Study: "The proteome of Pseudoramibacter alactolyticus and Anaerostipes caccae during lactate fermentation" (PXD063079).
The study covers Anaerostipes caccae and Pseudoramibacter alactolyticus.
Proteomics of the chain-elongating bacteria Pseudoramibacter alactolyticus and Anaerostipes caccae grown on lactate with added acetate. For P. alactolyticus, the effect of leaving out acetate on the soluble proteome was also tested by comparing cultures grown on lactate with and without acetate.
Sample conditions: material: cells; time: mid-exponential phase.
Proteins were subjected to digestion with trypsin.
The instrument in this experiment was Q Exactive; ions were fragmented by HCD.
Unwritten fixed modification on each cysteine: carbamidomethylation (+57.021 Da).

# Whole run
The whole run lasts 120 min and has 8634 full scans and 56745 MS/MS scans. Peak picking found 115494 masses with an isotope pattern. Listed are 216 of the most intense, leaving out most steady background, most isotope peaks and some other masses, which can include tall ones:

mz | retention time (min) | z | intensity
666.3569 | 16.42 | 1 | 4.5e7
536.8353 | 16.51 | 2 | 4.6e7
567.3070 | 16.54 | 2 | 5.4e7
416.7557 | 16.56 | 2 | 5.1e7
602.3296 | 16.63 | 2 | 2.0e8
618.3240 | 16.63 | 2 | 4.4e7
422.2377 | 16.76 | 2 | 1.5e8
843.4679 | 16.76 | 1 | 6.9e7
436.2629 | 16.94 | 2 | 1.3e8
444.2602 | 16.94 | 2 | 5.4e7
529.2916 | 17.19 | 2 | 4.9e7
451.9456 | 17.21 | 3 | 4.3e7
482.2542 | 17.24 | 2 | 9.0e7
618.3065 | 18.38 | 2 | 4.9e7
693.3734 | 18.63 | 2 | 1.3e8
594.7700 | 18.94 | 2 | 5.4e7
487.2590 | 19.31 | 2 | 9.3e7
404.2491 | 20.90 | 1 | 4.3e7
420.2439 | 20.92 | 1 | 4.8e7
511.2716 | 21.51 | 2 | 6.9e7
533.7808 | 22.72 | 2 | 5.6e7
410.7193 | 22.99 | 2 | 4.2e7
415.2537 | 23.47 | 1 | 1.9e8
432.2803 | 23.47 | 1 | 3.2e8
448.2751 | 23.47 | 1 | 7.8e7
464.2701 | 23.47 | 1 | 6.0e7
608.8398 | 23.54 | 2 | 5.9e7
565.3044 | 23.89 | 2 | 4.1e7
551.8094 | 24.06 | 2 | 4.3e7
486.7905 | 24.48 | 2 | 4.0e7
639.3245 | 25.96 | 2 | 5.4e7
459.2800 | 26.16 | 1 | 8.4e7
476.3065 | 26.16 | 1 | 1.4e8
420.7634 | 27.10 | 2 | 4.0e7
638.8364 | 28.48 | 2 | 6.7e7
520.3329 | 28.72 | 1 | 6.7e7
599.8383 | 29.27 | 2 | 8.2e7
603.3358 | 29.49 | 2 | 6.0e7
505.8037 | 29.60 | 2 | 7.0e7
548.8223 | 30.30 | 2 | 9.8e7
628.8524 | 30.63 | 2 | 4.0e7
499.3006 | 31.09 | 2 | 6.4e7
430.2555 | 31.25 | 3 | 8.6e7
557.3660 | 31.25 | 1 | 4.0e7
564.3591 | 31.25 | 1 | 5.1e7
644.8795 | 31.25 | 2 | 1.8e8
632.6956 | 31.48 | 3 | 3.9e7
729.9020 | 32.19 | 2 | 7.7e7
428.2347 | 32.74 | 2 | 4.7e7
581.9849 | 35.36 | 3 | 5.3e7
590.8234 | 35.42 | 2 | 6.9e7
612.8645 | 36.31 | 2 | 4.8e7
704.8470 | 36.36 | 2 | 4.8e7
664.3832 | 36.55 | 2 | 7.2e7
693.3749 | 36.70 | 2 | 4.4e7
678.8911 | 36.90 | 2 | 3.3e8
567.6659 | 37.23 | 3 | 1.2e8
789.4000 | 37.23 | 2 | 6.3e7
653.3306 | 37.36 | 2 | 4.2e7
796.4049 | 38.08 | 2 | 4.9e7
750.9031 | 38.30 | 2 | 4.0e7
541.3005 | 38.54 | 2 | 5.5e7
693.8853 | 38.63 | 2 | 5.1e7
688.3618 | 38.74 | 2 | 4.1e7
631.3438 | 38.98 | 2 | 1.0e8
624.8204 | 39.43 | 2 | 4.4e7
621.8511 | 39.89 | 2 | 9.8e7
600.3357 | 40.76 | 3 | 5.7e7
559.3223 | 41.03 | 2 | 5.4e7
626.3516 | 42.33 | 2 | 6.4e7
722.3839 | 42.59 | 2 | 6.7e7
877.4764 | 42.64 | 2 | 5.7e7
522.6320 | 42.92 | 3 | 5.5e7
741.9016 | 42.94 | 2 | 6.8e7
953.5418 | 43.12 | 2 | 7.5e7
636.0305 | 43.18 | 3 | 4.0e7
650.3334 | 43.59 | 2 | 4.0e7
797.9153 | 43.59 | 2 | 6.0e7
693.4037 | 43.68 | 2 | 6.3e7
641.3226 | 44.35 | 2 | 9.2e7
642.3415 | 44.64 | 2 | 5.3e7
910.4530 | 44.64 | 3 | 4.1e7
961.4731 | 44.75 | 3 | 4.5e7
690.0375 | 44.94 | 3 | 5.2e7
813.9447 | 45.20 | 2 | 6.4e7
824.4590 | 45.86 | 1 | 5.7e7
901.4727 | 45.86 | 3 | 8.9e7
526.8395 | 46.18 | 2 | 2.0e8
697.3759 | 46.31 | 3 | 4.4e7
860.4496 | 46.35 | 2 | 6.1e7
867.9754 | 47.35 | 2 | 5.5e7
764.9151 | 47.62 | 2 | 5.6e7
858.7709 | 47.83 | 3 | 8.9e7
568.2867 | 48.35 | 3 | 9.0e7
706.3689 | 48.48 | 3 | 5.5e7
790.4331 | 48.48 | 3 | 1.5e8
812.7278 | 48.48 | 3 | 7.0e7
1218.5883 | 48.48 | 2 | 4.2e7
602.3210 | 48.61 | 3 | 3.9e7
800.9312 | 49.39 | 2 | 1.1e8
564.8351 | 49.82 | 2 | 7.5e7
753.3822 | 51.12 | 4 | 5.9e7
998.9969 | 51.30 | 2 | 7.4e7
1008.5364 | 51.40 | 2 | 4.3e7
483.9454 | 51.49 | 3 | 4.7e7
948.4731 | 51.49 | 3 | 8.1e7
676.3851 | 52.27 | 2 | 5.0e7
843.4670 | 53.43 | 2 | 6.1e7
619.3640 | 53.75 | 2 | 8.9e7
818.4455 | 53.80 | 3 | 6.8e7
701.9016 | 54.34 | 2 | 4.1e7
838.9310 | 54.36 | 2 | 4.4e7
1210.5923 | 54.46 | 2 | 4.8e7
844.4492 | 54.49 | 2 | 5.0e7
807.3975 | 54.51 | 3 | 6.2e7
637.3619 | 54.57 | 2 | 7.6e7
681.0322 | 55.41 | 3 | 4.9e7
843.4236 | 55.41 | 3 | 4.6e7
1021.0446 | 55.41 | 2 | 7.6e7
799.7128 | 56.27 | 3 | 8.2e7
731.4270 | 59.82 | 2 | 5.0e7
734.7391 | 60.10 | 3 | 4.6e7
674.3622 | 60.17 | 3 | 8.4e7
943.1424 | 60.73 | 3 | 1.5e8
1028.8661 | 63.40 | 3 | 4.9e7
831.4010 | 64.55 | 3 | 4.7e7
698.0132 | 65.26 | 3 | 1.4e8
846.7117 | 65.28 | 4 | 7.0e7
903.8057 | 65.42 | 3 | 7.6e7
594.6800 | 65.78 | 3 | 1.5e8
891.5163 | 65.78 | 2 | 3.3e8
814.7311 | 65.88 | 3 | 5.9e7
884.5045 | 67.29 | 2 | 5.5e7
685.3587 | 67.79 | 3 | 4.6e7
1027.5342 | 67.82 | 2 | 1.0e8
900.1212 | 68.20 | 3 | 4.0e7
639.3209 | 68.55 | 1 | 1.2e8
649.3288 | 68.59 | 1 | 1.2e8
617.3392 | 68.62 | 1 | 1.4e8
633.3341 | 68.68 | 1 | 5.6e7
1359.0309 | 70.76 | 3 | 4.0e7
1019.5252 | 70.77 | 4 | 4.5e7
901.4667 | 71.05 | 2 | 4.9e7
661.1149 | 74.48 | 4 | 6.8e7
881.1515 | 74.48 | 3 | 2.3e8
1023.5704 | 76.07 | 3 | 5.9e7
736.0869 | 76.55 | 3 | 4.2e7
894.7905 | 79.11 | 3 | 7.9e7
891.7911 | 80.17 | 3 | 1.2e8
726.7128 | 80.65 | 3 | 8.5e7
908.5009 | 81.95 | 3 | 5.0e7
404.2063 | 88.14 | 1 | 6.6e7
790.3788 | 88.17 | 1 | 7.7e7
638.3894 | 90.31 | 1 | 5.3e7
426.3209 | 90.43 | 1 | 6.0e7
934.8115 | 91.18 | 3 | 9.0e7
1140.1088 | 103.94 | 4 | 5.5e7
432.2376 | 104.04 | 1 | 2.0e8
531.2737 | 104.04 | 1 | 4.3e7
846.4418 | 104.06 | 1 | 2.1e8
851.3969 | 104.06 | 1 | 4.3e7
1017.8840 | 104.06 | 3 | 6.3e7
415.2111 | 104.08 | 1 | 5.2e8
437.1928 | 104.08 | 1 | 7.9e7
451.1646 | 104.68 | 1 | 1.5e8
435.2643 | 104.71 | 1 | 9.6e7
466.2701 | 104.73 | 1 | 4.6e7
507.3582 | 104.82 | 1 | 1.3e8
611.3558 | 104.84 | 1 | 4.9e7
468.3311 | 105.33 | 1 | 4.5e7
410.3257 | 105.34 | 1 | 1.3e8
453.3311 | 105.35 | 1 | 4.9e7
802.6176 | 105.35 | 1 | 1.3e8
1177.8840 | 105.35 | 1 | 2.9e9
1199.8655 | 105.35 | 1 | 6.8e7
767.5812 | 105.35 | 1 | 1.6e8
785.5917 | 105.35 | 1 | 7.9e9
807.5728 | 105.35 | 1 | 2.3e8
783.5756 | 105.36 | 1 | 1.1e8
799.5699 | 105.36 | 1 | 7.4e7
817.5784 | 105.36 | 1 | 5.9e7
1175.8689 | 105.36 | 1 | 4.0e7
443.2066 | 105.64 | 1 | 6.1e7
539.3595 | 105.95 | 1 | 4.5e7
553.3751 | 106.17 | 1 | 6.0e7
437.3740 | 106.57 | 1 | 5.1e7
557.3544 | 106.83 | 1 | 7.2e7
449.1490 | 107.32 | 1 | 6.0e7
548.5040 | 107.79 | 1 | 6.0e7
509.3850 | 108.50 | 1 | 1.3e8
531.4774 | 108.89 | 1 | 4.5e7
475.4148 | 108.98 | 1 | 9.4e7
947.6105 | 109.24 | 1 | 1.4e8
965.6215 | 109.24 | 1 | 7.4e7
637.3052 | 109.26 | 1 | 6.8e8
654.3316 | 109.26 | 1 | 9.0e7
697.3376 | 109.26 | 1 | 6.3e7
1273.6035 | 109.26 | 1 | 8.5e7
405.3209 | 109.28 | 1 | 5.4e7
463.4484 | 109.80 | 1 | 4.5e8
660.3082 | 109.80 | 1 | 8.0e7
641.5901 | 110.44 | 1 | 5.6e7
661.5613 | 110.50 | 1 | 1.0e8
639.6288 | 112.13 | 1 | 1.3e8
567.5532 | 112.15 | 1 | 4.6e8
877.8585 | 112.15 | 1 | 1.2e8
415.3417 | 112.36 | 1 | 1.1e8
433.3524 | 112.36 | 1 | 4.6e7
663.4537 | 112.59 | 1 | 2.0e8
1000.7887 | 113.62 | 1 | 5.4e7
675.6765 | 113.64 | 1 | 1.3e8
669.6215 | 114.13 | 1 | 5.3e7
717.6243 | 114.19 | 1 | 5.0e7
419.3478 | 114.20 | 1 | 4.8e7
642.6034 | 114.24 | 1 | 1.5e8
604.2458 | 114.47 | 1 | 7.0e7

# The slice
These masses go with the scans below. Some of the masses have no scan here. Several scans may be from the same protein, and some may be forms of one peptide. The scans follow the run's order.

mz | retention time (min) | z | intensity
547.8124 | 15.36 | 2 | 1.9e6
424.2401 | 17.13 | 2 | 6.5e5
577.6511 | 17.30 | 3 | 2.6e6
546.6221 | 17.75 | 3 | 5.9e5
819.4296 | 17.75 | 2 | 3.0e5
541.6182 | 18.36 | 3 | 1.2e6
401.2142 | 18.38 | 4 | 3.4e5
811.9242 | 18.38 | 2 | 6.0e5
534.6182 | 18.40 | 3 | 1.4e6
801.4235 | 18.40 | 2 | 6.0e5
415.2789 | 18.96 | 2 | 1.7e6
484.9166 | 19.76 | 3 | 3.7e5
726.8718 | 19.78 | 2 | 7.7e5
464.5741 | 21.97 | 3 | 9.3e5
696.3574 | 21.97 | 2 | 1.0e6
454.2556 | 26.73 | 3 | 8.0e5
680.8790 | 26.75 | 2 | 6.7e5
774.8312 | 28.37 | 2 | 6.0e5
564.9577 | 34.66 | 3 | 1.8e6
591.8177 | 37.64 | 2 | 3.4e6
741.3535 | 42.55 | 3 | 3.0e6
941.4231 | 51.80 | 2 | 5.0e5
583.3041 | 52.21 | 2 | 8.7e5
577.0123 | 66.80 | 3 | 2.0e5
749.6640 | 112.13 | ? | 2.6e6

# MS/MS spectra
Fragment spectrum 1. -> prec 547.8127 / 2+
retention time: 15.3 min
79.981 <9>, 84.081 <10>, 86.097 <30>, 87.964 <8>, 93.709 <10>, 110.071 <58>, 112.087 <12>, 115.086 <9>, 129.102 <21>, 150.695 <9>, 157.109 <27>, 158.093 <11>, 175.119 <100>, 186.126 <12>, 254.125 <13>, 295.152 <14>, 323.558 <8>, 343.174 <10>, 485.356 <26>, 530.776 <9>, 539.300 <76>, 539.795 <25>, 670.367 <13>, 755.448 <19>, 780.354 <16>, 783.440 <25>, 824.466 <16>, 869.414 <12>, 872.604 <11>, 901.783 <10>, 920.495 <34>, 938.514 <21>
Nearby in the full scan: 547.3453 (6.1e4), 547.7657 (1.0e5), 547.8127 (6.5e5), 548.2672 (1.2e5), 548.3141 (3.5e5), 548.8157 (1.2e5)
Hits:
  RNVVSNIHR (prob. 99%)
Source protein: Ethanolamine ammonia-lyase small subunit (eutC, E6MIA0)
Labelled peaks:
immonium L/I: 86.097
immonium H: 110.071
immonium R-17: 112.087
y1-18: 157.109
y1-17: 158.093
y1: 175.119
b2-17: 254.125
y2-17: 295.152
y4: 539.300
b6: 670.367
a7: 755.448
b7: 783.440
y7: 824.466
b8: 920.495
y8: 938.514

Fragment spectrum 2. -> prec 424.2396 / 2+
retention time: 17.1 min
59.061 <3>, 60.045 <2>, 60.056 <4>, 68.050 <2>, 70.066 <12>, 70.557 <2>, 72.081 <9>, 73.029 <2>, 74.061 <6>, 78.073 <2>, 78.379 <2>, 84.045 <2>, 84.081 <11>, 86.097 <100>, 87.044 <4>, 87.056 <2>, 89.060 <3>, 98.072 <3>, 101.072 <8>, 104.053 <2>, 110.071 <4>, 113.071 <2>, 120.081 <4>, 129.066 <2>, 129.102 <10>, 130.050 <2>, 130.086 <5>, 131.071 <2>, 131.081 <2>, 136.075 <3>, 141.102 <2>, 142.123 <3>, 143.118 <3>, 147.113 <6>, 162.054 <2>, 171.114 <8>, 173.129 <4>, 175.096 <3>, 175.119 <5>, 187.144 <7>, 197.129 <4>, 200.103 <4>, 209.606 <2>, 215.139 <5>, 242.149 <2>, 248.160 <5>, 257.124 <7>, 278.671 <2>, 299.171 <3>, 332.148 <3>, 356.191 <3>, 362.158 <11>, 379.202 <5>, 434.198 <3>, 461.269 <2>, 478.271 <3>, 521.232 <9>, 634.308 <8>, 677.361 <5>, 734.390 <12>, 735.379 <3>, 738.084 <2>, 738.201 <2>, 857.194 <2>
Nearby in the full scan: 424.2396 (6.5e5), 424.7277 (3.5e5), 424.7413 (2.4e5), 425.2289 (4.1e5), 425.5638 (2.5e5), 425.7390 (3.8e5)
Hits:
  LGAQVMTK (prob. 99%)
Source protein: Large ribosomal subunit protein uL13 (rplM, E6MHJ1)
Labelled peaks:
immonium V: 72.081
immonium T: 74.061
immonium Q-17: 84.045
immonium K-17: 84.081
immonium L/I: 86.097
immonium Q: 101.072
immonium M: 104.053
GA internal: 129.066
y1-18: 129.102
y1-17: 130.086
a2: 143.118
y1: 147.113
b2: 171.114
AQ internal: 200.103
b3: 242.149
y2: 248.160
GAQ internal: 257.124
AQV internal: 299.171
GAQV internal: 356.191
y3: 379.202
y4: 478.271
y6: 677.361
y7: 734.390

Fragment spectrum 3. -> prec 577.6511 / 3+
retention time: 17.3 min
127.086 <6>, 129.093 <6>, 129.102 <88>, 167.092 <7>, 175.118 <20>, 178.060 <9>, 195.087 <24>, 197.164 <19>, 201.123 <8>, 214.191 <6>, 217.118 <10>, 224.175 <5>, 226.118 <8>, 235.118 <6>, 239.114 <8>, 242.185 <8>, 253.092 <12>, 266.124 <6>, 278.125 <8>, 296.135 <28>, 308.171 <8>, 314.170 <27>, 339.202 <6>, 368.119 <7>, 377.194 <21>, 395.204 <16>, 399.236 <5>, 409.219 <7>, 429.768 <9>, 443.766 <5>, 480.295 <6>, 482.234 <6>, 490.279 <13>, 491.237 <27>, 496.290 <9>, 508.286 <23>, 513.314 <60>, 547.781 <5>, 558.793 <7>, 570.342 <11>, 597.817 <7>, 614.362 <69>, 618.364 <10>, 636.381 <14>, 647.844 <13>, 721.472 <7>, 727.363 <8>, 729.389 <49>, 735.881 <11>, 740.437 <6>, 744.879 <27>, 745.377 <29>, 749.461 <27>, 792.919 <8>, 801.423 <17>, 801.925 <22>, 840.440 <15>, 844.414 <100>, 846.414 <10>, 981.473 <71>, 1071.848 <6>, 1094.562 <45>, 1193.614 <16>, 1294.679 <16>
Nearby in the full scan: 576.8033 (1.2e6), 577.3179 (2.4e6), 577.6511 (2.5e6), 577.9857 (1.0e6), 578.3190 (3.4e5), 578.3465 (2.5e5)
Hits:
  KIGHTVIHDDTPQIR via the M+1 peak (prob. 99%)
Source protein: Large ribosomal subunit protein uL30 (rpmD, E6MHK8)
Labelled peaks:
GH-28 internal: 167.092
y1: 175.118
GH internal: 195.087
TV internal: 201.123
a2: 214.191
b2-18: 224.175
PQ internal: 226.118
HT internal: 239.114
b2: 242.185
HD internal: 253.092
GHT-18 internal: 278.125
GHT internal: 296.135
IGH internal: 308.171
PQI internal: 339.202
HDD internal: 368.119
GHTV internal: 395.204
y3-17: 399.236
IGHT internal: 409.219
b8^2: 443.766
y8-18^2: 482.234
y8^2: 491.237
y4-17: 496.290
y4: 513.314
y9^2: 547.781
b10^2: 558.793
y5: 614.362
b6-18: 618.364
b6: 636.381
y11^2: 647.844
a7: 721.472
y6: 729.389
y13-18^2: 735.881
y13^2: 744.879
y13^2 iso1: 745.377
b7: 749.461
y14-17^2: 792.919
y14^2: 801.423
y14^2 iso1: 801.925
y7: 844.414
y8: 981.473
y9: 1094.562
y10: 1193.614
y11: 1294.679

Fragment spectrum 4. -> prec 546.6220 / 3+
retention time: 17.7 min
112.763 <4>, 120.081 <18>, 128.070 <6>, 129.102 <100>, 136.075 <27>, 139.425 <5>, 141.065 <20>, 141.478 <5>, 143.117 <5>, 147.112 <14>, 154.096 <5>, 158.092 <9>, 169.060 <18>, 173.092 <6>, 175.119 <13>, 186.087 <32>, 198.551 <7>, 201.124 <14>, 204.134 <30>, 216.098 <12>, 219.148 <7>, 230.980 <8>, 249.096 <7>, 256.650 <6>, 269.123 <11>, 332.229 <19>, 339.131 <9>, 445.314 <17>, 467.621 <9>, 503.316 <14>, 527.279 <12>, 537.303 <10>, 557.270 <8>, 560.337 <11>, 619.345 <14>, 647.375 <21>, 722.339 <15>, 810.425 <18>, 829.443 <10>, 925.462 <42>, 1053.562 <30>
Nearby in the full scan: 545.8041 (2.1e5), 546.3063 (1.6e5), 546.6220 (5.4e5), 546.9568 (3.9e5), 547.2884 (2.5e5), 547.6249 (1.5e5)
Hits:
  ANNTAIKDYSDLKGK (prob. 99%)
Source protein: ABC transporter, substrate-binding protein, family 3 (HMP0721_1730, E6MI25)
Labelled peaks:
y1-18: 129.102
immonium Y: 136.075
y1: 147.112
a2: 158.092
b2-17: 169.060
TA internal: 173.092
b2: 186.087
y2: 204.134
NT internal: 216.098
y3: 332.229
y4: 445.314
y9^2: 527.279
y5: 560.337
y11^2: 619.345
y6: 647.375
y7: 810.425
y8: 925.462
y9: 1053.562

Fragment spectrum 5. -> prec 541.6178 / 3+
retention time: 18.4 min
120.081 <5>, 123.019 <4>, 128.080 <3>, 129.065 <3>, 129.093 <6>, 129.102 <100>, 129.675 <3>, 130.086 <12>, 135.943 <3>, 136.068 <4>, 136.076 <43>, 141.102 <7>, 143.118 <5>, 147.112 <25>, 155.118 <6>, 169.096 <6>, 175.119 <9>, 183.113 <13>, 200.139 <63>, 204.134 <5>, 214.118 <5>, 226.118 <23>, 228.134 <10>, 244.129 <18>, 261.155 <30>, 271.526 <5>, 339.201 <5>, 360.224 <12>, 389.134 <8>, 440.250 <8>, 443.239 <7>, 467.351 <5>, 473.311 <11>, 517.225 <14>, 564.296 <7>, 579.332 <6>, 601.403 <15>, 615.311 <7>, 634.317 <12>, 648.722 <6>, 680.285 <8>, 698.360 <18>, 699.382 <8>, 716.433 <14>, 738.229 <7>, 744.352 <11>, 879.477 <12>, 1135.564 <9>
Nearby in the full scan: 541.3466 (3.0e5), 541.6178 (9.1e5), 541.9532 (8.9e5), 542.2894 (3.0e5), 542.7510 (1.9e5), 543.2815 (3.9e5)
Hits:
  NLKDSGEYDKIVNK (prob. 99%)
Source protein: ABC transporter, substrate-binding protein, family 3 (HMP0721_1730, E6MI25)
Labelled peaks:
y1-18: 129.102
y1-17: 130.086
immonium Y: 136.076
y1: 147.112
a2: 200.139
VN internal: 214.118
b2: 228.134
y2-17: 244.129
y2: 261.155
b3-17: 339.201
y3: 360.224
y7^2: 440.250
y4: 473.311
y5: 601.403
b6: 615.311
y11^2: 634.317
y12^2: 698.360
y6: 716.433
b7: 744.352
y10-17: 1135.564

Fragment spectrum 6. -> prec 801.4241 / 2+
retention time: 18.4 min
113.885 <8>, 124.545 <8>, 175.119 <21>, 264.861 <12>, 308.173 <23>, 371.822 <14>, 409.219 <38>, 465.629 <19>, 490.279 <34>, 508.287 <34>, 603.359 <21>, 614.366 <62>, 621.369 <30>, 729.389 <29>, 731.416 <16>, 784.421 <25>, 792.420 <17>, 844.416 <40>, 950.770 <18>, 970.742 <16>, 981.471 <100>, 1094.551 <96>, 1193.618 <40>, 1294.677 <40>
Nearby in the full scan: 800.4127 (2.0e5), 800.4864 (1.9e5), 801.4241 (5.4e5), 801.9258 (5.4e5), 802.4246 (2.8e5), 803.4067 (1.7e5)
Hits:
  IGHTVIHDDTPQIR (prob. 99%)
Source protein: Large ribosomal subunit protein uL30 (rpmD, E6MHK8)
Labelled peaks:
y1: 175.119
b3: 308.173
b4: 409.219
b5-18: 490.279
b5: 508.287
b6-18: 603.359
y5: 614.366
b6: 621.369
y6: 729.389
prec-18^2: 792.420
y7: 844.416
y8: 981.471
y9: 1094.551
y10: 1193.618
y11: 1294.677

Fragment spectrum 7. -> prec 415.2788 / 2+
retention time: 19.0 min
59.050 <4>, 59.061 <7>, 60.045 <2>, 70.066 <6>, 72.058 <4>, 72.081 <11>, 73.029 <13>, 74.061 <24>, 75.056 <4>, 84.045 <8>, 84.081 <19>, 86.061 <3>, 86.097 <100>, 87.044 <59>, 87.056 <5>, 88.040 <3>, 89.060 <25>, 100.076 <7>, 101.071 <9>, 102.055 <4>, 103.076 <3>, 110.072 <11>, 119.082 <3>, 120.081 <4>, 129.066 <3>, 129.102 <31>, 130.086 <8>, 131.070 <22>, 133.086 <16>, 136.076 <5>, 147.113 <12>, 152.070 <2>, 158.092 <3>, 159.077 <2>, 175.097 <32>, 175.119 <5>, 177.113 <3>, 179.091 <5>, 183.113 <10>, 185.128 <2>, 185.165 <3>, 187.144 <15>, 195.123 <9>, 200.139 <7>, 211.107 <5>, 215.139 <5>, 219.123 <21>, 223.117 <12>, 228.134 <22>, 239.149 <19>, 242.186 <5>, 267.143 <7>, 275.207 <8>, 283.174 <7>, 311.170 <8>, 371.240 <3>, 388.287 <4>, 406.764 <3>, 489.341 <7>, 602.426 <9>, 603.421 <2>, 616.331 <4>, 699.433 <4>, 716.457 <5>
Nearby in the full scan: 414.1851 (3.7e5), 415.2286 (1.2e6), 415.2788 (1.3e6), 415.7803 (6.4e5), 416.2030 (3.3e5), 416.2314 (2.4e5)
Hits:
  LNITLKK (prob. 99%)
Source protein: Large ribosomal subunit protein uL30 (rpmD, E6MHK8)
Labelled peaks:
immonium T: 74.061
immonium K-17: 84.081
immonium L/I: 86.097
immonium N: 87.056
y1-18: 129.102
y1-17: 130.086
y1: 147.113
a2: 200.139
b2-17: 211.107
b2: 228.134
y2: 275.207
y3: 388.287
prec-17^2: 406.764
y4: 489.341
y5: 602.426
y6-17: 699.433
y6: 716.457

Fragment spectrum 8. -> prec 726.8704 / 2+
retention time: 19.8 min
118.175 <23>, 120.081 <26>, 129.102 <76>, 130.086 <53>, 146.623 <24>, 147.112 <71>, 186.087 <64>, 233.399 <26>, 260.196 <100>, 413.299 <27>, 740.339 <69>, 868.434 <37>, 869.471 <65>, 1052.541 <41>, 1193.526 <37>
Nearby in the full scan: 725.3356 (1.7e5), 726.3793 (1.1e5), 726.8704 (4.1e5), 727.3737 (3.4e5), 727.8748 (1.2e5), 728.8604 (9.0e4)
Compared with scan 4, the neutral mass is about 185.12 Da lighter. The peaks in common include that scan's b2 and y1. Shifted by that mass: that scan's y4 to 260.196 (y2 here), y8 to 740.339 (y6 here), y9 to 868.434 (y7 here).
Hits:
  ANNTAIKDYSDLK (prob. 90%)
Source protein: ABC transporter, substrate-binding protein, family 3 (HMP0721_1730, E6MI25)
Labelled peaks:
y1-18: 129.102
y1-17: 130.086
y1: 147.112
b2: 186.087
y2: 260.196
y6: 740.339
y7: 868.434
y9: 1052.541
b11: 1193.526

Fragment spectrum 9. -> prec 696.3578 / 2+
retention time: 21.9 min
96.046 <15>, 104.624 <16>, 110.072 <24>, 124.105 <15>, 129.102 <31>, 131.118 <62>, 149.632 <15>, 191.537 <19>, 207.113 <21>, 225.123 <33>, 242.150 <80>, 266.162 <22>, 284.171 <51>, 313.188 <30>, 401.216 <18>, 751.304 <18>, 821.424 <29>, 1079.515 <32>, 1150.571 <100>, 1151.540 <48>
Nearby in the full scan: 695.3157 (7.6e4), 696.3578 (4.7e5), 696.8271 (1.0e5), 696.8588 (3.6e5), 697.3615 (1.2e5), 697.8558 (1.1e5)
Hits:
  LQAGNSYGFAVHK (prob. 90%)
Source protein: ABC transporter, substrate-binding protein, family 3 (HMP0721_1730, E6MI25)
Labelled peaks:
immonium H: 110.072
y1-18: 129.102
b2-17: 225.123
b2: 242.150
y2-18: 266.162
y2: 284.171
b3: 313.188
y7: 821.424
y10: 1079.515
y11: 1150.571

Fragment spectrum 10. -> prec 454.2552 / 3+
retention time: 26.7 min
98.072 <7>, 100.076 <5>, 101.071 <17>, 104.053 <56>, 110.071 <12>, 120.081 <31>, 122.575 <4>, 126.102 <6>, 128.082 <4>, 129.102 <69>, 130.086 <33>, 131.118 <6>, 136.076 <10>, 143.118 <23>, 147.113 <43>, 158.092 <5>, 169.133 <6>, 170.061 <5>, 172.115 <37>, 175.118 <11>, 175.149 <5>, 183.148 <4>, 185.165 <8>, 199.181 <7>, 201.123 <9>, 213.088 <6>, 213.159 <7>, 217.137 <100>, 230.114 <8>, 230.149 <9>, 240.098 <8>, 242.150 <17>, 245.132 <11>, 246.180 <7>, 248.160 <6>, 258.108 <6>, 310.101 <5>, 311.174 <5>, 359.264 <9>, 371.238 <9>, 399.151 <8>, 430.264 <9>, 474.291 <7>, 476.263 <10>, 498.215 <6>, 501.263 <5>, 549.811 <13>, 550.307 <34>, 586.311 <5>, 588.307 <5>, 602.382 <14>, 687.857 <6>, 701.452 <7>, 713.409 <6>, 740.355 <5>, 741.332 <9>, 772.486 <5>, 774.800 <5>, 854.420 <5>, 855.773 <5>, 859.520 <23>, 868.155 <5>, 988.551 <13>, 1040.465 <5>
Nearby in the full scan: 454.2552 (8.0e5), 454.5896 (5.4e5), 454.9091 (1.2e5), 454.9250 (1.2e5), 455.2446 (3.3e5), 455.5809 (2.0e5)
Hits:
  MIQESAVKDIVK (prob. 99%)
Source protein: Ethanolamine ammonia-lyase small subunit (eutC, E6MIA0)
Labelled peaks:
immonium Q: 101.071
immonium M: 104.053
y1-18: 129.102
y1-17: 130.086
y1: 147.113
IV-28 internal: 185.165
IV internal: 213.159
a2: 217.137
QE-28 internal: 230.114
QE-18 internal: 240.098
IQ internal: 242.150
b2: 245.132
y2: 246.180
QE internal: 258.108
y3: 359.264
y8^2: 430.264
y4: 474.291
y10-18^2: 549.811
y10-17^2: 550.307
y5: 602.382
y6: 701.452
y7: 772.486
y8: 859.520
y9: 988.551

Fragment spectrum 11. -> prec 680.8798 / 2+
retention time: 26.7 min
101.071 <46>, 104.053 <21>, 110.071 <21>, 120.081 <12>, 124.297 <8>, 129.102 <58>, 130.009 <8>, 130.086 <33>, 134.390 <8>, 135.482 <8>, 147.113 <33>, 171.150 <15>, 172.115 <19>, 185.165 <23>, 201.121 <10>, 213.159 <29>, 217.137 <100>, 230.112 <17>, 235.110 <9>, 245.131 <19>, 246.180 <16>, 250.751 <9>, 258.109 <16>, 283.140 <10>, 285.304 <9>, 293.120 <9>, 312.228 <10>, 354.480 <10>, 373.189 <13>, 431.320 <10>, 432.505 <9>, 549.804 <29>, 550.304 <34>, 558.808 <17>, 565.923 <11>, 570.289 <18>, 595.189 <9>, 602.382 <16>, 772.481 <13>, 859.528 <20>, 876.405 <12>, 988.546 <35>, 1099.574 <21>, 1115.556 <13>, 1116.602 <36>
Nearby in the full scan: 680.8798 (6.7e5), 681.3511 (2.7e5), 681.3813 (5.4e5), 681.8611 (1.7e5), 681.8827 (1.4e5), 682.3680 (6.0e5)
Same neutral mass as scan 10, in a different charge state and at about the same time. Recurring here: that scan's b2, y1, y2, y5, y7 and y8.
Hits:
  MIQESAVKDIVK (prob. 99%)
Source protein: Ethanolamine ammonia-lyase small subunit (eutC, E6MIA0)
Labelled peaks:
immonium Q: 101.071
immonium M: 104.053
y1-18: 129.102
y1-17: 130.086
y1: 147.113
IV-28 internal: 185.165
IV internal: 213.159
a2: 217.137
QE-28 internal: 230.112
b2: 245.131
y2: 246.180
QE internal: 258.109
b3: 373.189
y10-18^2: 549.804
y10-17^2: 550.304
y10^2: 558.808
y5: 602.382
y7: 772.481
y8: 859.528
b10: 1115.556

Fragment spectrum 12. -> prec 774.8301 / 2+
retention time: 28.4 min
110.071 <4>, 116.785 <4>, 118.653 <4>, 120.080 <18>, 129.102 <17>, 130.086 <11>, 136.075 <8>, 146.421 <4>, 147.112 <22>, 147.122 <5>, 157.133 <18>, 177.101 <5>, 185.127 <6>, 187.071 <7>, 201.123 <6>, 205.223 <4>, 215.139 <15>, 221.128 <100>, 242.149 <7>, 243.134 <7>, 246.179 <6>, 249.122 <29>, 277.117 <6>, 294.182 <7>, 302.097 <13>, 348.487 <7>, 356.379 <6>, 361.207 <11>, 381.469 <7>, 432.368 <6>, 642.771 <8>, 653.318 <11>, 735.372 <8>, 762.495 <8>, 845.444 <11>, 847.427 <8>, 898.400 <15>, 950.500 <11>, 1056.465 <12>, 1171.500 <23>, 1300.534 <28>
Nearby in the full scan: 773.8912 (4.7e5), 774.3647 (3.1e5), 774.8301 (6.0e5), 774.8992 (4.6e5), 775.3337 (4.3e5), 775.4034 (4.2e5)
Hits:
  TFEDSANMYEDVK (prob. 99%)
Source protein: ABC transporter, substrate-binding protein, family 3 (HMP0721_1730, E6MI25)
Labelled peaks:
immonium F: 120.080
y1-18: 129.102
y1-17: 130.086
immonium Y: 136.075
y1: 147.112
a2: 221.128
y2: 246.179
b2: 249.122
FE internal: 277.117
y3: 361.207
y5: 653.318
y7: 898.400
y9: 1056.465
y10: 1171.500
y11: 1300.534

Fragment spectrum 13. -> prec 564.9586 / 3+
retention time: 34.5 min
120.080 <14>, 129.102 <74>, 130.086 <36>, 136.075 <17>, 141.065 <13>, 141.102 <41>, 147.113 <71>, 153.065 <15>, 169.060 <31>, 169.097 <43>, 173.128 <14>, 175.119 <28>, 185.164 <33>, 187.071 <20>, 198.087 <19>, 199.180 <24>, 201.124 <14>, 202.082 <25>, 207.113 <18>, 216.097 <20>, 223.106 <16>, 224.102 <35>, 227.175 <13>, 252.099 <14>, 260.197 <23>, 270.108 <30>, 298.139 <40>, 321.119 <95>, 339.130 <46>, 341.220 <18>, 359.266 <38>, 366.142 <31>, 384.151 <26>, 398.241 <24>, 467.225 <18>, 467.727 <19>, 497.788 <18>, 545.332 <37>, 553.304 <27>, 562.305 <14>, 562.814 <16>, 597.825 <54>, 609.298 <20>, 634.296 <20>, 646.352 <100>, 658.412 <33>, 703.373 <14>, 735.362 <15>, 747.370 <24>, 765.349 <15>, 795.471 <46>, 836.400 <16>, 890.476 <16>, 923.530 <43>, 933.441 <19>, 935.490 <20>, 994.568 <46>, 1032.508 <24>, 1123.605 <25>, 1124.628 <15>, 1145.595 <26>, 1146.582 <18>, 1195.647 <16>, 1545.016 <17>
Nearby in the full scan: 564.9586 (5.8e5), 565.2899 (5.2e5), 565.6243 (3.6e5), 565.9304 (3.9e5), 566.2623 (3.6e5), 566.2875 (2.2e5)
Hits:
  EGTNPAEAGAHIADVLK (prob. 99%)
Source protein: Ethanolamine ammonia-lyase small subunit (eutC, E6MIA0)
Labelled peaks:
y1-18: 129.102
y1-17: 130.086
PA-28 internal: 141.102
y1: 147.113
b2-18: 169.060
PA internal: 169.097
b2: 187.071
TN-18 internal: 198.087
TN internal: 216.097
y2: 260.197
b3-18: 270.108
PAE internal: 298.139
y3: 359.266
b4-18: 384.151
y7^2: 398.241
y10^2: 497.788
y5: 545.332
y11-18^2: 553.304
y11^2: 562.305
y12^2: 597.825
y13^2: 646.352
y6: 658.412
y14^2: 703.373
y7: 795.471
y9: 923.530
y10: 994.568
y11: 1123.605

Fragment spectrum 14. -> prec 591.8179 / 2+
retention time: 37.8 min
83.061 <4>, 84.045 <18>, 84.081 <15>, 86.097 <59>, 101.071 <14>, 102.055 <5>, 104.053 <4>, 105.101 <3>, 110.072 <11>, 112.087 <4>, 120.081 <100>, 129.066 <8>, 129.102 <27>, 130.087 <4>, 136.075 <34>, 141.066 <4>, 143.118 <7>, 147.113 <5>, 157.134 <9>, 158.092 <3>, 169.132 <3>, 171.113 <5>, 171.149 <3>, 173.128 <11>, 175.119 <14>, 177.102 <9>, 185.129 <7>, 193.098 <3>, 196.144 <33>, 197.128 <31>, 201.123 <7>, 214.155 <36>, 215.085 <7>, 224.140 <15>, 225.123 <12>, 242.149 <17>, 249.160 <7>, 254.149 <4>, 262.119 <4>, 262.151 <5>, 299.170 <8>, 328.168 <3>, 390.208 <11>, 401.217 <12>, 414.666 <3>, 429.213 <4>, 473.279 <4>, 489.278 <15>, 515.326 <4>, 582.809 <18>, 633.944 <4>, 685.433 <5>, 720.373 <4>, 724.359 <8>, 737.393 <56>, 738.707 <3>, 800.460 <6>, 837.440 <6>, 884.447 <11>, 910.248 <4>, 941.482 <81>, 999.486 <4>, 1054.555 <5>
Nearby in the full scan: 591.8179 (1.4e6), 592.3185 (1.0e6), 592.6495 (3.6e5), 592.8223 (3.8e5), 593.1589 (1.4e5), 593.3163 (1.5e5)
Hits:
  QLGFFTVQSR (prob. 99%)
Source protein: Ethanolamine ammonia-lyase small subunit (eutC, E6MIA0)
Labelled peaks:
immonium Q-17: 84.045
immonium L/I: 86.097
a1: 101.071
immonium R-17: 112.087
immonium F: 120.081
LG-28 internal: 143.118
y1-17: 158.092
LG internal: 171.113
TV-28 internal: 173.128
y1: 175.119
TV internal: 201.123
a2: 214.155
b2-18: 224.140
b2-17: 225.123
b2: 242.149
y2: 262.151
b3: 299.170
y3: 390.208
b4-17: 429.213
y4: 489.278
prec-18^2: 582.809
y6-17: 720.373
y6: 737.393
y7: 884.447
y8: 941.482
y9: 1054.555

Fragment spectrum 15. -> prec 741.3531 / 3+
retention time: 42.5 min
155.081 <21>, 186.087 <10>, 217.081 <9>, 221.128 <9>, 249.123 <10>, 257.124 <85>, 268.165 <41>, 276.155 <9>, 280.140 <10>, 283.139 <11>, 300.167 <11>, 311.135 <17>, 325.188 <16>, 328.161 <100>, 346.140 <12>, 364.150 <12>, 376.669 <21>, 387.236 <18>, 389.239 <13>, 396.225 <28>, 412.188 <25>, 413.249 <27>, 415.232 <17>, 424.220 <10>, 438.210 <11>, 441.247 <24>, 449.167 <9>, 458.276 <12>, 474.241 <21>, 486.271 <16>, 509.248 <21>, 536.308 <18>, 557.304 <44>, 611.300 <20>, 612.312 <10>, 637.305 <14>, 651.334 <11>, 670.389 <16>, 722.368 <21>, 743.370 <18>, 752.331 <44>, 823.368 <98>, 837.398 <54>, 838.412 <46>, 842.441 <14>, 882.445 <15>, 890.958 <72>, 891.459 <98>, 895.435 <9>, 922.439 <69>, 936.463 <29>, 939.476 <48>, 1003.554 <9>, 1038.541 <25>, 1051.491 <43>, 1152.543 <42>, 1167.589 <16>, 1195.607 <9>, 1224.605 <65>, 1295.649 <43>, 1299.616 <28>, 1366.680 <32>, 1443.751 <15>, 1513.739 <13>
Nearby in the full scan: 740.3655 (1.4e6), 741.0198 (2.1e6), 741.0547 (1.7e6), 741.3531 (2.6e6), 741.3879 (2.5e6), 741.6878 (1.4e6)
Hits:
  AAHSAAQDAVFTDVDADFIEK via the M+1 peak (prob. 99%)
Source protein: Ethanolamine ammonia-lyase small subunit (eutC, E6MIA0)
Labelled peaks:
y2: 276.155
b3: 280.140
FTD-18 internal: 346.140
FTD internal: 364.150
b8^2: 376.669
y3: 389.239
b9^2: 412.188
b5: 438.210
DADF internal: 449.167
b6: 509.248
y4: 536.308
b7: 637.305
y5: 651.334
y6: 722.368
b8: 752.331
b9: 823.368
y7: 837.398
b10: 922.439
y8: 936.463
y9: 1051.491
y10: 1152.543
y11: 1299.616

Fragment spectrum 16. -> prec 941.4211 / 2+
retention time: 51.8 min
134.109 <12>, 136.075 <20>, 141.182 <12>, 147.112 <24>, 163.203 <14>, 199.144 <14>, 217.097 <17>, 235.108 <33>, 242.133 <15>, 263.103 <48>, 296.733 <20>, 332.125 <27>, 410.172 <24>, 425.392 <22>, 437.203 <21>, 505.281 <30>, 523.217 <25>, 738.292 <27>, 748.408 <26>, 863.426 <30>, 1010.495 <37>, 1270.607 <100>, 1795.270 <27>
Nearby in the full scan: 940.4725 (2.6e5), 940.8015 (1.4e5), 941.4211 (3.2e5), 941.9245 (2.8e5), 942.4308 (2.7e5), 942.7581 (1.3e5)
Hits:
  FDFSDPYFDSGVGMAVK (prob. 99%)
Source protein: ABC transporter, substrate-binding protein, family 3 (HMP0721_1730, E6MI25)
Labelled peaks:
immonium Y: 136.075
y1: 147.112
a2: 235.108
b2: 263.103
b3: 410.172
y5: 505.281
DPYF internal: 523.217
y8: 748.408
y9: 863.426
y10: 1010.495
y12: 1270.607

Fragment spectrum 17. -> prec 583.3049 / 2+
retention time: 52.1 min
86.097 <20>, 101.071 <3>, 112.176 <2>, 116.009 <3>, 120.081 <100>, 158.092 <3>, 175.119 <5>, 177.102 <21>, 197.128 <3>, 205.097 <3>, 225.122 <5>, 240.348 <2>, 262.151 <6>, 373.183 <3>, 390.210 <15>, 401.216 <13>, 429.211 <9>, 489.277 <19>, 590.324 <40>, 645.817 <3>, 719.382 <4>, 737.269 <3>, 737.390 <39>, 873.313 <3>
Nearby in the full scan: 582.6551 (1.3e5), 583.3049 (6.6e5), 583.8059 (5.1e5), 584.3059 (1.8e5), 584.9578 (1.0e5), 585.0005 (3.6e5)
Relative to scan 14, this peptide measures about 17.03 Da lighter. Shared peaks include that scan's y1, y2, y3, y4 and y6. Shifted by that mass: scan 14's b2 to 225.122.
Hits:
  [Gln->pyro-Glu]-QLGFFTVQSR (prob. 99%)
Source protein: Ethanolamine ammonia-lyase small subunit (eutC, E6MIA0)
Labelled peaks:
immonium L/I: 86.097
immonium Q: 101.071
immonium F: 120.081
y1-17: 158.092
y1: 175.119
GF-28 internal: 177.102
a2: 197.128
GF internal: 205.097
b2: 225.122
y2: 262.151
y3-17: 373.183
y3: 390.210
a4: 401.216
b4: 429.211
y4: 489.277
y5: 590.324
y6-18: 719.382
y6: 737.390

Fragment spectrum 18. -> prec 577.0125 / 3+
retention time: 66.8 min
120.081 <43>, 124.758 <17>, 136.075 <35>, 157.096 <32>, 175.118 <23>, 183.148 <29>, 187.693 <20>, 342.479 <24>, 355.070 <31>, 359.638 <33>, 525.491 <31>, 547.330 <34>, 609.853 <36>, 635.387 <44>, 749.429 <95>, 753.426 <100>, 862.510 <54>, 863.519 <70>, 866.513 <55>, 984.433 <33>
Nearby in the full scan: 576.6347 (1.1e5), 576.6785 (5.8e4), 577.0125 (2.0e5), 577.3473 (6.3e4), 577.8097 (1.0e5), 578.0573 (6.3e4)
Hits:
  KGGSPVVGAILNALLYR via the M+1 peak (prob. 90%)
Source protein: Precorrin-8X methylmutase (cobH, E6MI77)
Labelled peaks:
immonium Y: 136.075
VG internal: 157.096
y1: 175.118
b12^2: 547.330
y5: 635.387
y6: 749.429
b9: 753.426
y7: 862.510
y7 iso1: 863.519
b10: 866.513

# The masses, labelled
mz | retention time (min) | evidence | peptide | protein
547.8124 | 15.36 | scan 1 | RNVVSNIHR | eutC
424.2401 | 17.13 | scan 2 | LGAQVMTK | rplM
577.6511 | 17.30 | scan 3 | KIGHTVIHDDTPQIR via the M+1 peak | rpmD
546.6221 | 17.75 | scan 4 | ANNTAIKDYSDLKGK | ABC transporter, substrate-binding protein, family 3 (E6MI25)
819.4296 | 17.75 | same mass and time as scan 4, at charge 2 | ANNTAIKDYSDLKGK | ABC transporter, substrate-binding protein, family 3 (E6MI25)
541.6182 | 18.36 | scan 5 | NLKDSGEYDKIVNK | ABC transporter, substrate-binding protein, family 3 (E6MI25)
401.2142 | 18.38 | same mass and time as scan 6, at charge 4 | IGHTVIHDDTPQIR | rpmD
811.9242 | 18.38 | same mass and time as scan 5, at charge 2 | NLKDSGEYDKIVNK | ABC transporter, substrate-binding protein, family 3 (E6MI25)
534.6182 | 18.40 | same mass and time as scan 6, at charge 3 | IGHTVIHDDTPQIR | rpmD
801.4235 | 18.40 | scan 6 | IGHTVIHDDTPQIR | rpmD
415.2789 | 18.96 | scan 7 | LNITLKK | rpmD
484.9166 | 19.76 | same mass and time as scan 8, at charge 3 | ANNTAIKDYSDLK | ABC transporter, substrate-binding protein, family 3 (E6MI25)
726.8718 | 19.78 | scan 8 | ANNTAIKDYSDLK | ABC transporter, substrate-binding protein, family 3 (E6MI25)
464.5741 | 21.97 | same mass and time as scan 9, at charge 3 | LQAGNSYGFAVHK | ABC transporter, substrate-binding protein, family 3 (E6MI25)
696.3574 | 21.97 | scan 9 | LQAGNSYGFAVHK | ABC transporter, substrate-binding protein, family 3 (E6MI25)
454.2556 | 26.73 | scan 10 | MIQESAVKDIVK | eutC
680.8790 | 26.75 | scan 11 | MIQESAVKDIVK | eutC
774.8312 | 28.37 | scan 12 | TFEDSANMYEDVK | ABC transporter, substrate-binding protein, family 3 (E6MI25)
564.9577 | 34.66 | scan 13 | EGTNPAEAGAHIADVLK | eutC
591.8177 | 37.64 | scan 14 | QLGFFTVQSR | eutC
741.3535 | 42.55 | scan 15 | AAHSAAQDAVFTDVDADFIEK via the M+1 peak | eutC
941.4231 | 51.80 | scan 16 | FDFSDPYFDSGVGMAVK | ABC transporter, substrate-binding protein, family 3 (E6MI25)
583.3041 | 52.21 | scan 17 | [Gln->pyro-Glu]-QLGFFTVQSR | eutC
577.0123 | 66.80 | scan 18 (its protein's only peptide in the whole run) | KGGSPVVGAILNALLYR via the M+1 peak | cobH (rests on one peptide)
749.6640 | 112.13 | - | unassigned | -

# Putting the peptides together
- Scans 1, 10, 11, 13, 14, 15 and 17: 5 peptides of Ethanolamine ammonia-lyase small subunit (eutC, E6MIA0). These scans cover residues 1-12, 101-131 and 260-285 of its 299 residues.
- Scans 3, 6 and 7: 3 peptides of Large ribosomal subunit protein uL30 (rpmD, E6MHK8). These scans cover residues 5-11 and 31-45 of its 60 residues.
- Scans 4, 5, 8, 9, 12 and 16: 6 peptides of ABC transporter, substrate-binding protein, family 3 (HMP0721_1730, E6MI25). These scans cover residues 113-144, 171-183, 213-225 and 241-254 of its 259 residues.